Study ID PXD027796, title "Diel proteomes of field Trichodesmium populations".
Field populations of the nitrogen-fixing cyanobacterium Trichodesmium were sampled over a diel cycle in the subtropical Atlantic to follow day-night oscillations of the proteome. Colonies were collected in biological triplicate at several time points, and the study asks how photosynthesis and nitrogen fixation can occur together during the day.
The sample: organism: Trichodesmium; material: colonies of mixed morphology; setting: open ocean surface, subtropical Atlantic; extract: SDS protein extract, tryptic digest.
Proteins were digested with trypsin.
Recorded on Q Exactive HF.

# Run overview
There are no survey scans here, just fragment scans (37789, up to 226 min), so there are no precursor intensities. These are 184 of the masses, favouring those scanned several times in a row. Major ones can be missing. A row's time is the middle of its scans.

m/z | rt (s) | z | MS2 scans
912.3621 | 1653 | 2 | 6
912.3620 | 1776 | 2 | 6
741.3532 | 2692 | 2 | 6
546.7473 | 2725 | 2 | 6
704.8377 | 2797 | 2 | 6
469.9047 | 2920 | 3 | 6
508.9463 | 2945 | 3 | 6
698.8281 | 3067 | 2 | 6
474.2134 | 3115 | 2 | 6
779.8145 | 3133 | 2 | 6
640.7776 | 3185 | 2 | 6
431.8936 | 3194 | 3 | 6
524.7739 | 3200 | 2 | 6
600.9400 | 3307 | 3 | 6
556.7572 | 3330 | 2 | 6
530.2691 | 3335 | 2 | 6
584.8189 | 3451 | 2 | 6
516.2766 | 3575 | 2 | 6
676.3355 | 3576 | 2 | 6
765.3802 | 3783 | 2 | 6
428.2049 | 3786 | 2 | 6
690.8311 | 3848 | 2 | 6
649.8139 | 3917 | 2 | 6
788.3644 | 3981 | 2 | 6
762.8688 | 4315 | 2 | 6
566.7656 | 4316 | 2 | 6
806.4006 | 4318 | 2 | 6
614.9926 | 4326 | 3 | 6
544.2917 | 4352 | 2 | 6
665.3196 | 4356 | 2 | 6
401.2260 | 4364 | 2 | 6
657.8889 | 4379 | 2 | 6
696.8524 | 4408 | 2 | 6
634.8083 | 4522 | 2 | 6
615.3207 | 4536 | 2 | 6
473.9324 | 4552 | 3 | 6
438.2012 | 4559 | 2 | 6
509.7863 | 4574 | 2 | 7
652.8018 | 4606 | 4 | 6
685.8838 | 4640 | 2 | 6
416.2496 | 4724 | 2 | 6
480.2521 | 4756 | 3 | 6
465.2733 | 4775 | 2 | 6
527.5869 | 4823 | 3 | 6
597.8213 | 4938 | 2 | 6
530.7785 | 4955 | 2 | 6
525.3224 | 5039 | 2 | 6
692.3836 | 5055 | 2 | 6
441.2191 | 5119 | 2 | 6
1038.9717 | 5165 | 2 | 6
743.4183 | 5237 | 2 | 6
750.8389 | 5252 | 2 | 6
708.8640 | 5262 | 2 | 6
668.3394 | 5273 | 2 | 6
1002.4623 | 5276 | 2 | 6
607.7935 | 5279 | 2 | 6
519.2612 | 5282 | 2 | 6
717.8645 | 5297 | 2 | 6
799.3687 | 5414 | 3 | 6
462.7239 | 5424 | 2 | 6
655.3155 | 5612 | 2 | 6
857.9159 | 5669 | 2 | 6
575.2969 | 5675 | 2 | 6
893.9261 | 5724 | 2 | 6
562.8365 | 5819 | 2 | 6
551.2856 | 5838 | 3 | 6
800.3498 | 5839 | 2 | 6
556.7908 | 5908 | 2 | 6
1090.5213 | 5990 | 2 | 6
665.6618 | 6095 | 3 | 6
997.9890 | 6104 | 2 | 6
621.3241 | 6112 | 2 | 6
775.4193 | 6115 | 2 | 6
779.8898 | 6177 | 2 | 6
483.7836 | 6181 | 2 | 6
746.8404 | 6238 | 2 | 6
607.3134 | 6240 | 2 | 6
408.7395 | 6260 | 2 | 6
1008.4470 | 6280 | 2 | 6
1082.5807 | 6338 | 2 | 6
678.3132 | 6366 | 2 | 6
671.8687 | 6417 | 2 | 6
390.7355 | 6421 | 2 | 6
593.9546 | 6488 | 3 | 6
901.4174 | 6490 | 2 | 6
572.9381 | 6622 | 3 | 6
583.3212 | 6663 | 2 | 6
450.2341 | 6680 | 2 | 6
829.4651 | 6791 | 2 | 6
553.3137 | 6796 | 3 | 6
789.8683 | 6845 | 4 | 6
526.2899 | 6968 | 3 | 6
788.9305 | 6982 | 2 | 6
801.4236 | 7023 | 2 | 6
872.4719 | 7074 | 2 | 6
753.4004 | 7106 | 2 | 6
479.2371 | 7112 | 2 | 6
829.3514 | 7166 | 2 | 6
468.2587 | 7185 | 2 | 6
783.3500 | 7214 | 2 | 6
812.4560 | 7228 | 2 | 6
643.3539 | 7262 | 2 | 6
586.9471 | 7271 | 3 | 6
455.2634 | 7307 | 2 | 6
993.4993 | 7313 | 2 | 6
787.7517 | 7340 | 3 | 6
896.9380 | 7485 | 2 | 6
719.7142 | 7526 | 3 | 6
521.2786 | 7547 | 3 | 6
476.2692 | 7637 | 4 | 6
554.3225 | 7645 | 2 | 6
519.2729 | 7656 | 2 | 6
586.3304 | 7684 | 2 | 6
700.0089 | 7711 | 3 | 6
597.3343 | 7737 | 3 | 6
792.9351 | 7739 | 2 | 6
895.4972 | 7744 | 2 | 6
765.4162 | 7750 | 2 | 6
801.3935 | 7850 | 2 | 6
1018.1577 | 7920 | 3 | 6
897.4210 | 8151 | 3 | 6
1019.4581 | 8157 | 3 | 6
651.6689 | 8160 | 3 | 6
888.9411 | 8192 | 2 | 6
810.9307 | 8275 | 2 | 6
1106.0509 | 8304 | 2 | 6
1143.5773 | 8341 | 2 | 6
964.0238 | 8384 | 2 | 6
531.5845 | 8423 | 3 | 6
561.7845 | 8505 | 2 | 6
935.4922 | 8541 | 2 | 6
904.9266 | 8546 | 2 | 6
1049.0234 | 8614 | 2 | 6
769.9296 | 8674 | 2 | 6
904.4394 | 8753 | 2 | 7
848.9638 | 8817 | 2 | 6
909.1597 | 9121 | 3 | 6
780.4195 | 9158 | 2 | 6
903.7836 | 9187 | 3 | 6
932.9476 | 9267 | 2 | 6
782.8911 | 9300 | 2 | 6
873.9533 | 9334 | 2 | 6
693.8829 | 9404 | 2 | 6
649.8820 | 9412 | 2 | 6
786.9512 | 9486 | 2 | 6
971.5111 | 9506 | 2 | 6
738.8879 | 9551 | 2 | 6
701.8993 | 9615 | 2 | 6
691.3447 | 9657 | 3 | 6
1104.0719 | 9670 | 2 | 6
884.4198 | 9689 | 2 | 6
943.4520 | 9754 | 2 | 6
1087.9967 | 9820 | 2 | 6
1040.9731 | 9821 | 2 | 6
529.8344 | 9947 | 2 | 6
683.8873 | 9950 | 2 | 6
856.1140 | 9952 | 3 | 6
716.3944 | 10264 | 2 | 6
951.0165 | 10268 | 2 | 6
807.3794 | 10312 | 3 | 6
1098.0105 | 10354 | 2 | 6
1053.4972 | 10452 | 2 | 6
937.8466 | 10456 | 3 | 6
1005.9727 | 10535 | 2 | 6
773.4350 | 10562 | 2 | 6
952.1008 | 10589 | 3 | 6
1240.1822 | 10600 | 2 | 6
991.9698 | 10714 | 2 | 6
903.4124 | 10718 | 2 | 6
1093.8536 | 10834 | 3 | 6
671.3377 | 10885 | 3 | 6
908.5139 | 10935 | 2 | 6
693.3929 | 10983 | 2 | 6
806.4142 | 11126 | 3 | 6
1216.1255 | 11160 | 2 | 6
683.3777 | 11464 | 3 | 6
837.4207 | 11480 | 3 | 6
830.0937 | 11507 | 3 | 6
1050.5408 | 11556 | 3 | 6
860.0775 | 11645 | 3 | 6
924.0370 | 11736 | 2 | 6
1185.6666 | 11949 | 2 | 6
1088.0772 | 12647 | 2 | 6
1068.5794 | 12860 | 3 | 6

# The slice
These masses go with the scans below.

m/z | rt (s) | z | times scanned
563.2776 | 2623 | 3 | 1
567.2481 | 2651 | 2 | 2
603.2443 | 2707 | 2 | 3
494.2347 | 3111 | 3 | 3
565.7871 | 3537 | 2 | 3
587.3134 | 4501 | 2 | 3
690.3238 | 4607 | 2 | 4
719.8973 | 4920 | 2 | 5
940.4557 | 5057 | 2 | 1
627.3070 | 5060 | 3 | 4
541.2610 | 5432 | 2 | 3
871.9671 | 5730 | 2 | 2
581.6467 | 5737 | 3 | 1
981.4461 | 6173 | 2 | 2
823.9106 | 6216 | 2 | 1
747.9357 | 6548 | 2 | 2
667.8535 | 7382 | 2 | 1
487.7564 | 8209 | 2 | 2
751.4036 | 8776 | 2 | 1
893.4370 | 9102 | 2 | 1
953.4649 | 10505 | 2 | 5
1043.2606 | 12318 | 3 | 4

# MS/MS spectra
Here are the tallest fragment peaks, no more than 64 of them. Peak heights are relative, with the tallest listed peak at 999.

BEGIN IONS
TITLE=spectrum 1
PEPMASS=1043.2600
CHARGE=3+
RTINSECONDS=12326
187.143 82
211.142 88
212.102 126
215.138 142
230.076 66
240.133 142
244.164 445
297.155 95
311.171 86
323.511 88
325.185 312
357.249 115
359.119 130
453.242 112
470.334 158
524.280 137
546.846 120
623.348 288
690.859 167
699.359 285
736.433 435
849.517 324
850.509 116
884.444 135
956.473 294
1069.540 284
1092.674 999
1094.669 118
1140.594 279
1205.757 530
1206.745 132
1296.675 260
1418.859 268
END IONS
Ion assignments: no ion series assigned
Shortlist: unknown

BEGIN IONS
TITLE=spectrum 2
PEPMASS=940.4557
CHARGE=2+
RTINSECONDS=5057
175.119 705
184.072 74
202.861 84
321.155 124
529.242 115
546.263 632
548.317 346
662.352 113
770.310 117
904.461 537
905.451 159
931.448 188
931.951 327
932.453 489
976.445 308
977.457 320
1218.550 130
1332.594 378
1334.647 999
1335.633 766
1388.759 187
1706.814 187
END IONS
Ion assignments:
175.119  y1
184.072  b3-H2O
321.155  y2-NH3
529.242  b6-NH3
546.263  b6
548.317  y4
904.461  y8
931.448  precursor-H2O^2+
931.951  precursor-NH3^2+
932.453  precursor-NH3^2+ isotope
976.445  b10
977.457  b10 isotope
1218.550  b13
1332.594  b14
1334.647  y12
Shortlist: {"SGGSTRPGFEGGQNPLYR": "fairly high"}

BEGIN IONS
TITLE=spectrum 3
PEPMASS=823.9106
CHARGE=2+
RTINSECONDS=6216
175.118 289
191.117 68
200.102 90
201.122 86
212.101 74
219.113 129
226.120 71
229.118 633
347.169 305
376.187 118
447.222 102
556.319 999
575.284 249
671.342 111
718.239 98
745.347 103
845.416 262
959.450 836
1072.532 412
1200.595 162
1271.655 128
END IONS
Ion assignments:
175.118  y1
191.117  int FA-CO
200.102  int AQ
201.122  a2
219.113  int FA
226.120  int PQ
229.118  b2
347.169  int FAQ
376.187  b3
447.222  b4
556.319  y5
575.284  b5
671.342  y6
845.416  y8
959.450  y9
1072.532  y10
1200.595  y11
Shortlist: {"VEFAQINSSDGPQVR": "high"}

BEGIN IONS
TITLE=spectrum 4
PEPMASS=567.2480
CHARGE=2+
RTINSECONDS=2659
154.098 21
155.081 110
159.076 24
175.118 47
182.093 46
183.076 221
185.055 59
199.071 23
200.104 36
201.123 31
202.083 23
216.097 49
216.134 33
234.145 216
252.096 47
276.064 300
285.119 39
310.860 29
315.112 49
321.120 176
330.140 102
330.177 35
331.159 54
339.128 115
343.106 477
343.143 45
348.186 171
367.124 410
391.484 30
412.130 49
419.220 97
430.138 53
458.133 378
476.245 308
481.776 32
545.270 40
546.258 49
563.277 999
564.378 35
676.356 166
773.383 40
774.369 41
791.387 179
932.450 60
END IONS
Ion assignments:
155.081  a2
183.076  b2
201.123  int IS
202.083  int NS
216.097  int SGA
216.134  y2-H2O
234.145  y2
276.064  int C(cam)D
315.112  a3
330.140  int SGAN
330.177  y3-H2O
331.159  y3-NH3
343.106  b3
348.186  y3
419.220  y4
430.138  a4
458.133  b4
476.245  y5
545.270  y6-H2O
563.277  y6
676.356  y7
773.383  y8-H2O
791.387  y8
Shortlist: {"(pyro)-QAC(cam)DISGANSK": "high"}

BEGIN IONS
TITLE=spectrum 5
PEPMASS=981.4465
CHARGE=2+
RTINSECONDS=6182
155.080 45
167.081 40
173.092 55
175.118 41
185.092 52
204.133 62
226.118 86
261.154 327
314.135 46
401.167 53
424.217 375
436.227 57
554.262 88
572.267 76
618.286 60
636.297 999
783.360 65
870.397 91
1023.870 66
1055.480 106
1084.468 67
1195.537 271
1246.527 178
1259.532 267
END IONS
Ion assignments:
155.080  b2-H2O
173.092  b2
204.133  y2
226.118  b3-H2O
261.154  y3
424.217  y4
572.267  b7-H2O
618.286  y6-H2O
636.297  y6
783.360  y7
870.397  y8
1055.480  y10
1195.537  y12-CH4SO
1259.532  y12
Shortlist: {"ATAGSTTLGM(ox)ANSFPDYGGK": "fairly high"}

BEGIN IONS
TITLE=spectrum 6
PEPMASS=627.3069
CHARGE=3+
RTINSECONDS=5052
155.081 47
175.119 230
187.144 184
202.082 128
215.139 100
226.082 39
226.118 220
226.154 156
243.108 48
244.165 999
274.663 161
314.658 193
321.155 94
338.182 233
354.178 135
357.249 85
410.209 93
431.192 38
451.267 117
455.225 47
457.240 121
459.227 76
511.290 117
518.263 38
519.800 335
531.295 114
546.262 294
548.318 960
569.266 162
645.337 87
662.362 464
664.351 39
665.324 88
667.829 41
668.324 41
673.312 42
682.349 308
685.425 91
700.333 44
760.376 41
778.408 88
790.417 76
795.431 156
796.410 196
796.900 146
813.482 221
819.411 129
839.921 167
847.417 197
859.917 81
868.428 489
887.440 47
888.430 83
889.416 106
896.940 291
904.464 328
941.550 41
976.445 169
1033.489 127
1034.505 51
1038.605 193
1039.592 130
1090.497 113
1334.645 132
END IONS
The same neutral mass as scan 2, at another charge and at about the same time. Shared peaks include that scan's b6, b10, y1, y4, y8 and y12.
Ion assignments:
155.081  int PG
175.119  y1
202.082  b3
243.108  int QN
274.663  y4^2+
321.155  y2-NH3
338.182  y2
431.192  int PGFE
451.267  y3
531.295  y4-NH3
546.262  b6
548.318  y4
645.337  y5-NH3
662.362  y5
667.829  y12^2+
668.324  y12^2+ isotope
700.333  b8
790.417  y6
796.410  y14^2+
819.411  a9
839.921  y15^2+
847.417  b9
859.917  y16-NH3^2+
868.428  y16^2+
887.440  y8-NH3
888.430  y17-NH3^2+
896.940  y17^2+
904.464  y8
976.445  b10
1090.497  b12
1334.645  y12
Shortlist: {"SGGSTRPGFEGGQNPLYR": "high"}

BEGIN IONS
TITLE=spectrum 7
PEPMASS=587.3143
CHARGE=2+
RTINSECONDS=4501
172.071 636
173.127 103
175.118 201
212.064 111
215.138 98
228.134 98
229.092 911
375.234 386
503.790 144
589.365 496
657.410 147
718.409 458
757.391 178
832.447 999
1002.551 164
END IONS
Ion assignments:
172.071  b2
175.118  y1
212.064  b3-NH3
215.138  int TI
228.134  int IN
229.092  b3
375.234  y3
589.365  y5
718.409  y6
832.447  y7
1002.551  y9
Shortlist: {"NGGINETITVR": "high"}

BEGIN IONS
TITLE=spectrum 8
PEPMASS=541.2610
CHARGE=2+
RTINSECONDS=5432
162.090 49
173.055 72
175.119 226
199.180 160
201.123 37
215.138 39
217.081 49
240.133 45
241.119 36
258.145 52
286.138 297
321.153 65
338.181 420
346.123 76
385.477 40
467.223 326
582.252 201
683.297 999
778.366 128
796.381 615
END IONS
Ion assignments:
173.055  b2
175.119  y1
215.138  int LT
217.081  int TD
258.145  a3
286.138  b3
321.153  y2-NH3
338.181  y2
346.123  int TDE
467.223  y3
582.252  y4
683.297  y5
778.366  y6-H2O
796.381  y6
Shortlist: {"GDILTDEYR": "high"}

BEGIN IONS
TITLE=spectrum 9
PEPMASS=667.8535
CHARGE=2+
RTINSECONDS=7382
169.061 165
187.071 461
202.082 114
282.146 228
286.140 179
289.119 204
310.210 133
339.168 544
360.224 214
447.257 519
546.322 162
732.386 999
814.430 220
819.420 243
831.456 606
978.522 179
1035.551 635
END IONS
Ion assignments:
169.061  b2-H2O
187.071  b2
202.082  int SN
282.146  b3-H2O
286.140  int VGE
339.168  b4-H2O
360.224  y3
447.257  y4
546.322  y5
732.386  y7
814.430  y8-NH3
831.456  y8
978.522  y9
1035.551  y10
Shortlist: {"EGIGFVGEVSNVK": "high"}

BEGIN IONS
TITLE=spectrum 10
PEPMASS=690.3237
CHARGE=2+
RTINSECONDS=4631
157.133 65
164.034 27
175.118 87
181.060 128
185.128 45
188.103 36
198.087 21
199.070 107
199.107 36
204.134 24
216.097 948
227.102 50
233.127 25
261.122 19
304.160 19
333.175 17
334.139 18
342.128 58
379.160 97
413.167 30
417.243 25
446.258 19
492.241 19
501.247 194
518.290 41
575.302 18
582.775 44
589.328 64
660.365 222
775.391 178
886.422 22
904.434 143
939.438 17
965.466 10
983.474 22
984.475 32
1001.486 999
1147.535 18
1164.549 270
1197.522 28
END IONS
Ion assignments:
175.118  y1
188.103  a2
198.087  b2-H2O
199.070  b2-NH3
199.107  int PE-CO
216.097  b2
227.102  int PE
379.160  b3
492.241  y8-H2O^2+
501.247  y8^2+
582.775  y9^2+
775.391  y6
886.422  y7-H2O
904.434  y7
983.474  y8-H2O
984.475  y8-NH3
1001.486  y8
1147.535  y9-NH3
1164.549  y9
Shortlist: {"QSYPEVVDHQR + a sodium ion in place of a proton (+21.982 Da) (site open)": "medium", "SQYPEVVDHQR with a sodium ion in place of a proton (+21.982 Da); the site is not settled": "very low"}
These differ by one swap of neighbours.

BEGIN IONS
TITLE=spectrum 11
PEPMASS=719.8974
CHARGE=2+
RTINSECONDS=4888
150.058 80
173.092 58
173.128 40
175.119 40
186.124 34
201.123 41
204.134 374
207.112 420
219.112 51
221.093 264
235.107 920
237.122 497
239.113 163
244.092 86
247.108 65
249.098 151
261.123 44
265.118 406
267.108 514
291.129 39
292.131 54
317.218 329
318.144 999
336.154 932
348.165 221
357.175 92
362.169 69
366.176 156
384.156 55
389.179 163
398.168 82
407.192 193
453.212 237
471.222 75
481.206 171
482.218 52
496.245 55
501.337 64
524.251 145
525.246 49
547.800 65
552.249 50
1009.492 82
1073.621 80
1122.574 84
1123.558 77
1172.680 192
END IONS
Ion assignments: no ion series assigned
Shortlist: no reliable match

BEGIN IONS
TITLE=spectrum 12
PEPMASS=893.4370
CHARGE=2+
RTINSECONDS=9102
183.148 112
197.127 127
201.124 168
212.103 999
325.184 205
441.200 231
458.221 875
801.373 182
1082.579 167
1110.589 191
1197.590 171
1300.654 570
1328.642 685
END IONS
Ion assignments:
197.127  int PV
212.103  int PN
325.184  int PNL
441.200  y4-NH3
458.221  y4
801.373  b7
1082.579  a10
1110.589  b10
1197.590  b11
1300.654  a12
1328.642  b12
Shortlist: {"GLDRETEPVLSMPNLD": "fairly high"}

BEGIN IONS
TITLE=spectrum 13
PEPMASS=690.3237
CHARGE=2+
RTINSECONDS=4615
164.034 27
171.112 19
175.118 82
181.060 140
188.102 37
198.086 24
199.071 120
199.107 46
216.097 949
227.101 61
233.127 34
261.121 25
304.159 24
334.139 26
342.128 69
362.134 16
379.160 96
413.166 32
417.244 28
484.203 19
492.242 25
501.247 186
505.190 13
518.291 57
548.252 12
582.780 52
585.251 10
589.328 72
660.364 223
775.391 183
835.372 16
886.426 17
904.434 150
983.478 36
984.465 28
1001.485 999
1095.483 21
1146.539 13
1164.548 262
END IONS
Ion assignments:
175.118  y1
188.102  a2
198.086  b2-H2O
199.071  b2-NH3
216.097  b2
362.134  b3-NH3
379.160  b3
492.242  y8-H2O^2+
501.247  y8^2+
582.780  y9^2+
775.391  y6
886.426  y7-H2O
904.434  y7
983.478  y8-H2O
984.465  y8-NH3
1001.485  y8
1146.539  y9-H2O
1164.548  y9
Shortlist: {"QSYPEVVDHQR with a sodium ion in place of a proton (+21.982 Da); the site is not settled": "fairly high"}

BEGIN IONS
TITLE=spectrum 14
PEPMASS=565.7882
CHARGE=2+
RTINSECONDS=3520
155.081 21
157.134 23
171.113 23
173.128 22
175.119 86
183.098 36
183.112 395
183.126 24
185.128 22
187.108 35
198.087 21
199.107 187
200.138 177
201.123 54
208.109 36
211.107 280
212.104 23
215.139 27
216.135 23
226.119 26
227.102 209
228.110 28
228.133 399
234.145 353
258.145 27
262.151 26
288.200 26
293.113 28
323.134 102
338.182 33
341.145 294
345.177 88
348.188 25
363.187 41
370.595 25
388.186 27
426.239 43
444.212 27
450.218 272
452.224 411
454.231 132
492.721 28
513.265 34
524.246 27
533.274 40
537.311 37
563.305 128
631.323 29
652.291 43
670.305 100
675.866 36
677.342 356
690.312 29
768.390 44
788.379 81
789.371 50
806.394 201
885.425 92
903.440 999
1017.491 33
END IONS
Ion assignments:
173.128  int LS-CO
183.112  int LS-H2O
199.107  int PE-CO
200.138  a2
201.123  int LS
211.107  b2-NH3
212.104  int NP
216.135  y2-H2O
227.102  int PE
228.133  b2
234.145  y2
323.134  int NPE-H2O
341.145  int NPE
345.177  y3-H2O
363.187  y3
450.218  y4
452.224  y8^2+
454.231  b4
563.305  y5
670.305  int PENLSE
677.342  y6
768.390  b7
788.379  y7-H2O
789.371  y7-NH3
806.394  y7
885.425  y8-H2O
903.440  y8
1017.491  y9
Shortlist: {"INPENLSESK": "high"}

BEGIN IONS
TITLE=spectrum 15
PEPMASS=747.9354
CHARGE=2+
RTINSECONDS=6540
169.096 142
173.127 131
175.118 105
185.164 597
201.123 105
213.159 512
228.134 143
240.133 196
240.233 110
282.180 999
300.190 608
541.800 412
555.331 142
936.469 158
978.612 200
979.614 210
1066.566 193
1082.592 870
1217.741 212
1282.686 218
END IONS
Ion assignments: no ion series assigned
Shortlist: no peptide assigned

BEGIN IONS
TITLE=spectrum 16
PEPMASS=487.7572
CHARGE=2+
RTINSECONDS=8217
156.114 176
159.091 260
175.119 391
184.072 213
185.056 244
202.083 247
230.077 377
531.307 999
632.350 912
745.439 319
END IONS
Ion assignments:
159.091  immonium W
175.119  y1
202.083  a2
230.077  b2
531.307  y4
632.350  y5
745.439  y6
Shortlist: {"NDLTGWLR": "high"}

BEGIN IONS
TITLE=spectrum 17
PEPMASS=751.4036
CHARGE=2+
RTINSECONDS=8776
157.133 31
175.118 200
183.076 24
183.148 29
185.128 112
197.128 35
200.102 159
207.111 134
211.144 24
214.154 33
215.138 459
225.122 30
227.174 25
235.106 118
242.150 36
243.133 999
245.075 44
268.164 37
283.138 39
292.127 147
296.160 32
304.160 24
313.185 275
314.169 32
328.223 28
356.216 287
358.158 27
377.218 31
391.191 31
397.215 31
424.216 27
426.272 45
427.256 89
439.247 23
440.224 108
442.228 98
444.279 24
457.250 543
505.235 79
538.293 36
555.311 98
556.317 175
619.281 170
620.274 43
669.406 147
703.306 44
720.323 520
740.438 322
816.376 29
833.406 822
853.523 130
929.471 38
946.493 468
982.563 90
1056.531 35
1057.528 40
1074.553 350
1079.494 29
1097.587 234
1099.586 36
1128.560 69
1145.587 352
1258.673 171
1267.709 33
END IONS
Ion assignments:
157.133  int IA-CO
175.118  y1
185.128  int IA
197.128  int VP
207.111  a2
235.106  b2
245.075  int DE
283.138  int PGQ
292.127  b3
296.160  int EIA-H2O
314.169  int EIA
358.158  int IDE
440.224  y4-NH3
457.250  y4
556.317  y5
669.406  y6
740.438  y7
833.406  b8
853.523  y8
946.493  b9
982.563  y9
1097.587  y10
1267.709  y12
Shortlist: {"AYGIDEIALVPGQR": "high"}
Likely co-fragmented peptide: LEIAQILTNNSER [z=2] - b2 243.133, y2 304.160, b3 356.216, y3 391.191, b4 427.256, y4 505.235, b5 555.311, y5 619.281, y6 720.323, y9 1074.553, y10 1145.587, y11 1258.673

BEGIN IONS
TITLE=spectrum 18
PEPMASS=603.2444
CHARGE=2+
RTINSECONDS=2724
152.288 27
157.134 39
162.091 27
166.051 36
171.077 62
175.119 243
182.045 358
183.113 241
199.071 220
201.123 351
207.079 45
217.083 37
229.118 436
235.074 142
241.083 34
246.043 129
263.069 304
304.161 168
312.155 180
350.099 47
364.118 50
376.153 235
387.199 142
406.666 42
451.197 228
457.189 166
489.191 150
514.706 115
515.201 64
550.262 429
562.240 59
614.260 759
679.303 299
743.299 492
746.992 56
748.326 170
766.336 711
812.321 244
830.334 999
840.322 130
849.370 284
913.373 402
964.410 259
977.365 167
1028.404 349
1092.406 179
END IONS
Ion assignments:
175.119  y1
199.071  int SE-H2O
201.123  a2
207.079  int M(ox)S-CO
217.083  int SE
229.118  b2
235.074  int M(ox)S
263.069  int DM(ox)
304.161  y2
312.155  b3-CH4SO
350.099  int DM(ox)S
364.118  int M(ox)SE
376.153  b3
387.199  y3-CH4SO
406.666  y6-H2O^2+
451.197  y3
457.189  y7-CH4SO^2+
489.191  y7^2+
550.262  y4-CH4SO
614.260  y4
679.303  y5-CH4SO
743.299  y5
766.336  y6-CH4SO
812.321  y6-H2O
830.334  y6
913.373  y7-CH4SO
977.365  y7
1028.404  y8-CH4SO
1092.406  y8
Shortlist: {"LDM(ox)SEYM(ox)ER": "high"}

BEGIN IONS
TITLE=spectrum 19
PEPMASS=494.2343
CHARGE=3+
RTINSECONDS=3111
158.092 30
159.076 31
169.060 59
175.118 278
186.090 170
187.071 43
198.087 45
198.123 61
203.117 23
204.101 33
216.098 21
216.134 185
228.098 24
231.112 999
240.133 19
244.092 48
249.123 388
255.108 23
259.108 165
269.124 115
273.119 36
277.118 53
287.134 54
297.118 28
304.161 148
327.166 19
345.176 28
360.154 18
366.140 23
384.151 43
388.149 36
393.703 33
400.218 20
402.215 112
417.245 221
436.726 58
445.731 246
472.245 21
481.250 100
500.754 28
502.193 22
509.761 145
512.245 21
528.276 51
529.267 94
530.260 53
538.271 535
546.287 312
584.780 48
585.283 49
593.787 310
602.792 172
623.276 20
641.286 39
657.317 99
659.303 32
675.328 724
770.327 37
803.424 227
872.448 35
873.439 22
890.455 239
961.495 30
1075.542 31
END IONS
Ion assignments:
158.092  y1-NH3
159.076  int AS
169.060  int EG-H2O
175.118  y1
187.071  int EG
198.087  int GAS-H2O
198.123  int SK-H2O
216.098  int GAS
216.134  int SK
244.092  int EGG
249.123  a2
259.108  b2-H2O
273.119  int GGAS
277.118  b2
287.134  y2-NH3
304.161  y2
327.166  int SKE-H2O
345.176  int SKE
388.149  b3-H2O
393.703  y6-NH3^2+
400.218  y3-NH3
402.215  y6^2+
417.245  y3
436.726  y7-H2O^2+
445.731  y7^2+
472.245  y8-H2O^2+
481.250  y8^2+
500.754  y9-H2O^2+
502.193  b5-H2O
509.761  y9^2+
528.276  y4-H2O
538.271  y10^2+
546.287  y4
593.787  y11-H2O^2+
602.792  y11^2+
657.317  y5-H2O
675.328  y5
803.424  y6
872.448  y7-H2O
890.455  y7
961.495  y8
1075.542  y10
Shortlist: {"EFEGGASKEEIER": "high"}

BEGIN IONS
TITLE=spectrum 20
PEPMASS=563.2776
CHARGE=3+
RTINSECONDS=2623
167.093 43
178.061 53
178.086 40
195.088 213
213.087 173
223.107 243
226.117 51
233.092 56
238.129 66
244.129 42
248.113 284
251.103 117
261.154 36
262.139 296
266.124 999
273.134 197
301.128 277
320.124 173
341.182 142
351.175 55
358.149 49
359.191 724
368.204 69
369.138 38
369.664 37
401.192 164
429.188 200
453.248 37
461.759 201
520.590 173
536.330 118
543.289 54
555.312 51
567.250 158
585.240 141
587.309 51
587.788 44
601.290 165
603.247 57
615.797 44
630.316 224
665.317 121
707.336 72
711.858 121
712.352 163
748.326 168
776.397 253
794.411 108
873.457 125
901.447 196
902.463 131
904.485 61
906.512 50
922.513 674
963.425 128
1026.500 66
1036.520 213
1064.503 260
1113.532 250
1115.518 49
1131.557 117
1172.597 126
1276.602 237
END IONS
Ion assignments:
167.093  int GH-CO
195.088  int GH
213.087  int PD
223.107  int YS-CO
233.092  int YS-H2O
238.129  a3
244.129  y2-H2O
248.113  b3-H2O
251.103  int YS
262.139  y2
266.124  b3
273.134  int HY-CO
301.128  int HY
341.182  y3-H2O
358.149  int GHY
359.191  y3
368.204  int PNR
401.192  a4
429.188  b4
453.248  y8-NH3^2+
461.759  y8^2+
520.590  y13^3+
543.289  y9^2+
555.312  y5
567.250  b10^2+
585.240  b6-H2O
603.247  b6
615.797  b11^2+
630.316  y11^2+
665.317  b12^2+
711.858  y12^2+
904.485  y8-H2O
922.513  y8
1115.518  b10-H2O
1172.597  y10
Shortlist: {"AGHYSSYPNRPVPDK": "high"}

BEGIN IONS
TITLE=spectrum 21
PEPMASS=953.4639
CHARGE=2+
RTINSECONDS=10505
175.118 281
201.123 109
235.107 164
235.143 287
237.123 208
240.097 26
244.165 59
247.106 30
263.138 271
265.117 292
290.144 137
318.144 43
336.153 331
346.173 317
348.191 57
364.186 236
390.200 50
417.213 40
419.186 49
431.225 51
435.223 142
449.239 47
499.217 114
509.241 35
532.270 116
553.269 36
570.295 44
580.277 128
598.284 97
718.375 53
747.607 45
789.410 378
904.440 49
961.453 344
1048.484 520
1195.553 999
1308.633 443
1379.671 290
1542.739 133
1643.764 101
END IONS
Ion assignments: no ion series assigned
Shortlist: not identified

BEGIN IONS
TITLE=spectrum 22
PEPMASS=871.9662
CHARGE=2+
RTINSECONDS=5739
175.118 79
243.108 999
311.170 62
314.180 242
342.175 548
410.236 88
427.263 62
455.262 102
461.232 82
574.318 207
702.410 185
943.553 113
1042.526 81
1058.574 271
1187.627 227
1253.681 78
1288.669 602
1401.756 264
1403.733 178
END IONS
Ion assignments:
243.108  b3
314.180  y3-H2O
342.175  b4
427.263  a5
455.262  b5
461.232  y4
574.318  y5
702.410  y6
943.553  y9
1058.574  y10
1187.627  y11
1288.669  y12
1401.756  y13
Shortlist: {"GGQVITEDAGLKLENAK": "high"}

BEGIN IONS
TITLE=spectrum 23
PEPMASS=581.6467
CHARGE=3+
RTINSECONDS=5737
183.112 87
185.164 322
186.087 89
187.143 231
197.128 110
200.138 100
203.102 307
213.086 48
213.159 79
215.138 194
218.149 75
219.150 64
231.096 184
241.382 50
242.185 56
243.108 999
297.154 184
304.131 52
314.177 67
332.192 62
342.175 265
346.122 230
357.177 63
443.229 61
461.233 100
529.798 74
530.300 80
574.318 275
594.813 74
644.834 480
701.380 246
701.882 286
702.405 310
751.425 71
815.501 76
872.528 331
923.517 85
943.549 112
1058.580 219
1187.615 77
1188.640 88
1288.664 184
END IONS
The same neutral mass as scan 22, at another charge and at about the same time. The peaks in common include that scan's b4, y4, y5, y6, y9, y10, y11 and y12.
Ion assignments:
185.164  int VI-CO
186.087  int GQ
187.143  int IT-CO
197.128  int IT-H2O
200.138  y2-H2O
203.102  int TE-CO
213.086  int TE-H2O
213.159  int VI
215.138  int IT
218.149  y2
231.096  int TE
242.185  int LK
243.108  b3
332.192  y3
342.175  b4
346.122  int TED
357.177  int LEN
443.229  y4-H2O
461.233  y4
529.798  y10^2+
530.300  y10^2+ isotope
574.318  y5
644.834  y12^2+
701.380  y13^2+
701.882  y13^2+ isotope
702.405  y6
815.501  y7
872.528  y8
943.549  y9
1058.580  y10
1187.615  y11
1288.664  y12
Shortlist: {"GGQVITEDAGLKLENAK": "high"}

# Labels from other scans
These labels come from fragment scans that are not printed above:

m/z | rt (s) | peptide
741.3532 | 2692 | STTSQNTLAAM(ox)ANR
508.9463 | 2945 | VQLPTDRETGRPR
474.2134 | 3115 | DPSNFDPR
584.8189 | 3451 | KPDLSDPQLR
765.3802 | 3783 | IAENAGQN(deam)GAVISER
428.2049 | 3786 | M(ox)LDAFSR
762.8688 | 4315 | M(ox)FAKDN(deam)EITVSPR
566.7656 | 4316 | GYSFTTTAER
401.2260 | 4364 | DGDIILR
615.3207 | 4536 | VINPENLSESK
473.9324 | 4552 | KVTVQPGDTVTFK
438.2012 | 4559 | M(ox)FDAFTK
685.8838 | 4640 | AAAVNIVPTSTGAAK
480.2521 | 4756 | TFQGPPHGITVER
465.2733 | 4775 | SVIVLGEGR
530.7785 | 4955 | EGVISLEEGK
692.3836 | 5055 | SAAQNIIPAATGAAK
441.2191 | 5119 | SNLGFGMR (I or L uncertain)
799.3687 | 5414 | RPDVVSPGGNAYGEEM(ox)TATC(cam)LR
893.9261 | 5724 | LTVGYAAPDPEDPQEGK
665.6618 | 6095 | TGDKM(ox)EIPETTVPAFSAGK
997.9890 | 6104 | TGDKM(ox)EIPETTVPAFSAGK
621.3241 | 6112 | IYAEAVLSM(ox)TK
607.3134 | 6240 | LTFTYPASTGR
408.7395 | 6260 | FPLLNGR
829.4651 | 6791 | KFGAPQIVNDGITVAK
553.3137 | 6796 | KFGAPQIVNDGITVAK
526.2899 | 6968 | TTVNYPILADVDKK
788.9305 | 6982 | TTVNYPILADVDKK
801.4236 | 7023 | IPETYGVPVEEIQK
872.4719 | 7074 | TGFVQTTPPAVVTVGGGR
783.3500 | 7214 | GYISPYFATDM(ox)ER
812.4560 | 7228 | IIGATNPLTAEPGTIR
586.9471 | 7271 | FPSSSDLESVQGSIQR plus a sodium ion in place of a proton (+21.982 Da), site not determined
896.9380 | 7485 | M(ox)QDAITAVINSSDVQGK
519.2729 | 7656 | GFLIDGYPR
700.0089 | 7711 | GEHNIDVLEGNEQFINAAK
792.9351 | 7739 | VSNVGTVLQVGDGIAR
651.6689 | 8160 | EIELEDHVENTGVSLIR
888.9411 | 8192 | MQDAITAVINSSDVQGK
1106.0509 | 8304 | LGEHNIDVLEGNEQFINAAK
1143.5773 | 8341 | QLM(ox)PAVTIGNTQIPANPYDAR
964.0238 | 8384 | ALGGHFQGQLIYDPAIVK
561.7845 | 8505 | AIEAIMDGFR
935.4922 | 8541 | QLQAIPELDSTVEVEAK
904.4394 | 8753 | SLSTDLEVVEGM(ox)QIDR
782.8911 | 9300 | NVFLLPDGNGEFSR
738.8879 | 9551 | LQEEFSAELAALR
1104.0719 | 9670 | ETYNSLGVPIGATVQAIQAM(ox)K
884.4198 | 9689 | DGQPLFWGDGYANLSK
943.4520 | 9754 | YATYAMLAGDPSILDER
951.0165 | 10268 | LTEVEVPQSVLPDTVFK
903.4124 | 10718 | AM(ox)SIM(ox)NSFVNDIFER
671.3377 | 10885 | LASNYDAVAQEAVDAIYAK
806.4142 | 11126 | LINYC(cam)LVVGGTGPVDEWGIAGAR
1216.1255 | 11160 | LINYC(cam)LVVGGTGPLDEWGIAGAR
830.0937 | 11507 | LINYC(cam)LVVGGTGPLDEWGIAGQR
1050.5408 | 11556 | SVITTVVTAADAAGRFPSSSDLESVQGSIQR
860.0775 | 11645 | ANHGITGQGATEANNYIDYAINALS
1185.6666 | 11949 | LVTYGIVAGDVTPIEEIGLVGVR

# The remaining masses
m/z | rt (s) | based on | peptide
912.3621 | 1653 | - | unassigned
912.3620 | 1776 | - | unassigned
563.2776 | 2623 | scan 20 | AGHYSSYPNRPVPDK
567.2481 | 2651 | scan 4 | (pyro)-QAC(cam)DISGANSK
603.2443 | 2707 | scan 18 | LDM(ox)SEYM(ox)ER
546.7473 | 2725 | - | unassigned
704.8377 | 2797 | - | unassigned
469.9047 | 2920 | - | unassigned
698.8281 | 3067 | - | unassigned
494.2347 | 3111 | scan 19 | EFEGGASKEEIER
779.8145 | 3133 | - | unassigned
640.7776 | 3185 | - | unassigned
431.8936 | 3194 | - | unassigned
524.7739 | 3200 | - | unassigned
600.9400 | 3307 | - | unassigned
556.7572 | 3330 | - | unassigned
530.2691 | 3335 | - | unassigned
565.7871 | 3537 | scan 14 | INPENLSESK
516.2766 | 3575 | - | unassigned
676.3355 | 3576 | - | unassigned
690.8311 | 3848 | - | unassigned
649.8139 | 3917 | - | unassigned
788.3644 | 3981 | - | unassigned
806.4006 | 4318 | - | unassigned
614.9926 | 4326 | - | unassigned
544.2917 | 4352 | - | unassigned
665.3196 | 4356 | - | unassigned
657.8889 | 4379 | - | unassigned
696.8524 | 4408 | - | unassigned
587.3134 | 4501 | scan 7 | NGGINETITVR
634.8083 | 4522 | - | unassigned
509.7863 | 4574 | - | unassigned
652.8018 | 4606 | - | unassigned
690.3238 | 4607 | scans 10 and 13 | QSYPEVVDHQR with a sodium ion in place of a proton (+21.982 Da) (unlocalised)
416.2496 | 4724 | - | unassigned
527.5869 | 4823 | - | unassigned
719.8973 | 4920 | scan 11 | unassigned
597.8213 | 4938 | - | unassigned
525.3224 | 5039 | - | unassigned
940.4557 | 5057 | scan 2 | SGGSTRPGFEGGQNPLYR
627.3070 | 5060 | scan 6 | SGGSTRPGFEGGQNPLYR
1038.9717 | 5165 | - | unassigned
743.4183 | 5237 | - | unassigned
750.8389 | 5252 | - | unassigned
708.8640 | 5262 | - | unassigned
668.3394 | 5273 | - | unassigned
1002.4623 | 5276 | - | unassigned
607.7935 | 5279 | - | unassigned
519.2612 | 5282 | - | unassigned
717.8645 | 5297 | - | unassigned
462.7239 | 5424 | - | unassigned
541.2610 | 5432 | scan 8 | GDILTDEYR
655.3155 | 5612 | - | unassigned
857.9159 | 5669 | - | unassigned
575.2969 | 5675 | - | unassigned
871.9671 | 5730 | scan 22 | GGQVITEDAGLKLENAK
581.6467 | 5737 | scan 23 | GGQVITEDAGLKLENAK
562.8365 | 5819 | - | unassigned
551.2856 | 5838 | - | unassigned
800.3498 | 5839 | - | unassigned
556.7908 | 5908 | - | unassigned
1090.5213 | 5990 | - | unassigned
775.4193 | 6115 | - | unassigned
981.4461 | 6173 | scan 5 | ATAGSTTLGM(ox)ANSFPDYGGK
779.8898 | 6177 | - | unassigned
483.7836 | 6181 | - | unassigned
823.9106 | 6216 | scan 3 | VEFAQINSSDGPQVR
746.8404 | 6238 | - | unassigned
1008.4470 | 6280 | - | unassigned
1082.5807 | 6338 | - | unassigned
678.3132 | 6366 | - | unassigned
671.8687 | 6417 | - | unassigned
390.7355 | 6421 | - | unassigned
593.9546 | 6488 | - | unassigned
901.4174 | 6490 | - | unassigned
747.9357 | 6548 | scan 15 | unassigned
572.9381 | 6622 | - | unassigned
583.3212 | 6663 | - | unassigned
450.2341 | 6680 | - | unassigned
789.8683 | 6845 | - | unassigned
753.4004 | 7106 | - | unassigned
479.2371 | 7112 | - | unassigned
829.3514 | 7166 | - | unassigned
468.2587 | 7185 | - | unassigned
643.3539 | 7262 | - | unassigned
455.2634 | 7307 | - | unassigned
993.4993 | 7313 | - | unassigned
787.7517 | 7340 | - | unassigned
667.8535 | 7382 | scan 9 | EGIGFVGEVSNVK
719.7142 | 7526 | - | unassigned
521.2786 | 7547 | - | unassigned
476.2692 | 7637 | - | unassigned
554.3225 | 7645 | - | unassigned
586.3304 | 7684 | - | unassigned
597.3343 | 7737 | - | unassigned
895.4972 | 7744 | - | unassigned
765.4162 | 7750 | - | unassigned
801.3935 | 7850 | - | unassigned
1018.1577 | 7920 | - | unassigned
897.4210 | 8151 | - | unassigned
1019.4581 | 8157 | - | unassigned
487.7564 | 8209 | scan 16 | NDLTGWLR
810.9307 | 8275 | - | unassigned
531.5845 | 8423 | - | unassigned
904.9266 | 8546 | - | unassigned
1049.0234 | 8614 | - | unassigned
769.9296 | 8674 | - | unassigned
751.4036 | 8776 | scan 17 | AYGIDEIALVPGQR
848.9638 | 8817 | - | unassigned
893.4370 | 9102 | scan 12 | GLDRETEPVLSMPNLD
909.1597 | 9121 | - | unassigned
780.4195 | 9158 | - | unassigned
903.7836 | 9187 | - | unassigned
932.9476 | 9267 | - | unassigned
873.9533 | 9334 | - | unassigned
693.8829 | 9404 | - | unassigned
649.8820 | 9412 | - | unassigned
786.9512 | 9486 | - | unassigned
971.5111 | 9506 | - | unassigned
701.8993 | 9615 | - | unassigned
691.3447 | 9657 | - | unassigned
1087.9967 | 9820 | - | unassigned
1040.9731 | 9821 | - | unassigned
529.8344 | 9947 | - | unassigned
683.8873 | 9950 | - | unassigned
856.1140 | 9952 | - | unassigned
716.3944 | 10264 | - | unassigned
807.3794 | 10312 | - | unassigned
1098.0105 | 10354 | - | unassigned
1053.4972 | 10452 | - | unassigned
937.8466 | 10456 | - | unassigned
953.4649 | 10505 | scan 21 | unassigned
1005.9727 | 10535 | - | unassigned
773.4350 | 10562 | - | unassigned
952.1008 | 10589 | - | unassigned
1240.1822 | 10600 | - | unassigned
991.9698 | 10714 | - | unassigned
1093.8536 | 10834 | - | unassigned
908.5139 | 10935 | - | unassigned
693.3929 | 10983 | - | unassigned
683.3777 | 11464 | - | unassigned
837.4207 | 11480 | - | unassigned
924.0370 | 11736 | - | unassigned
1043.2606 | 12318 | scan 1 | unassigned
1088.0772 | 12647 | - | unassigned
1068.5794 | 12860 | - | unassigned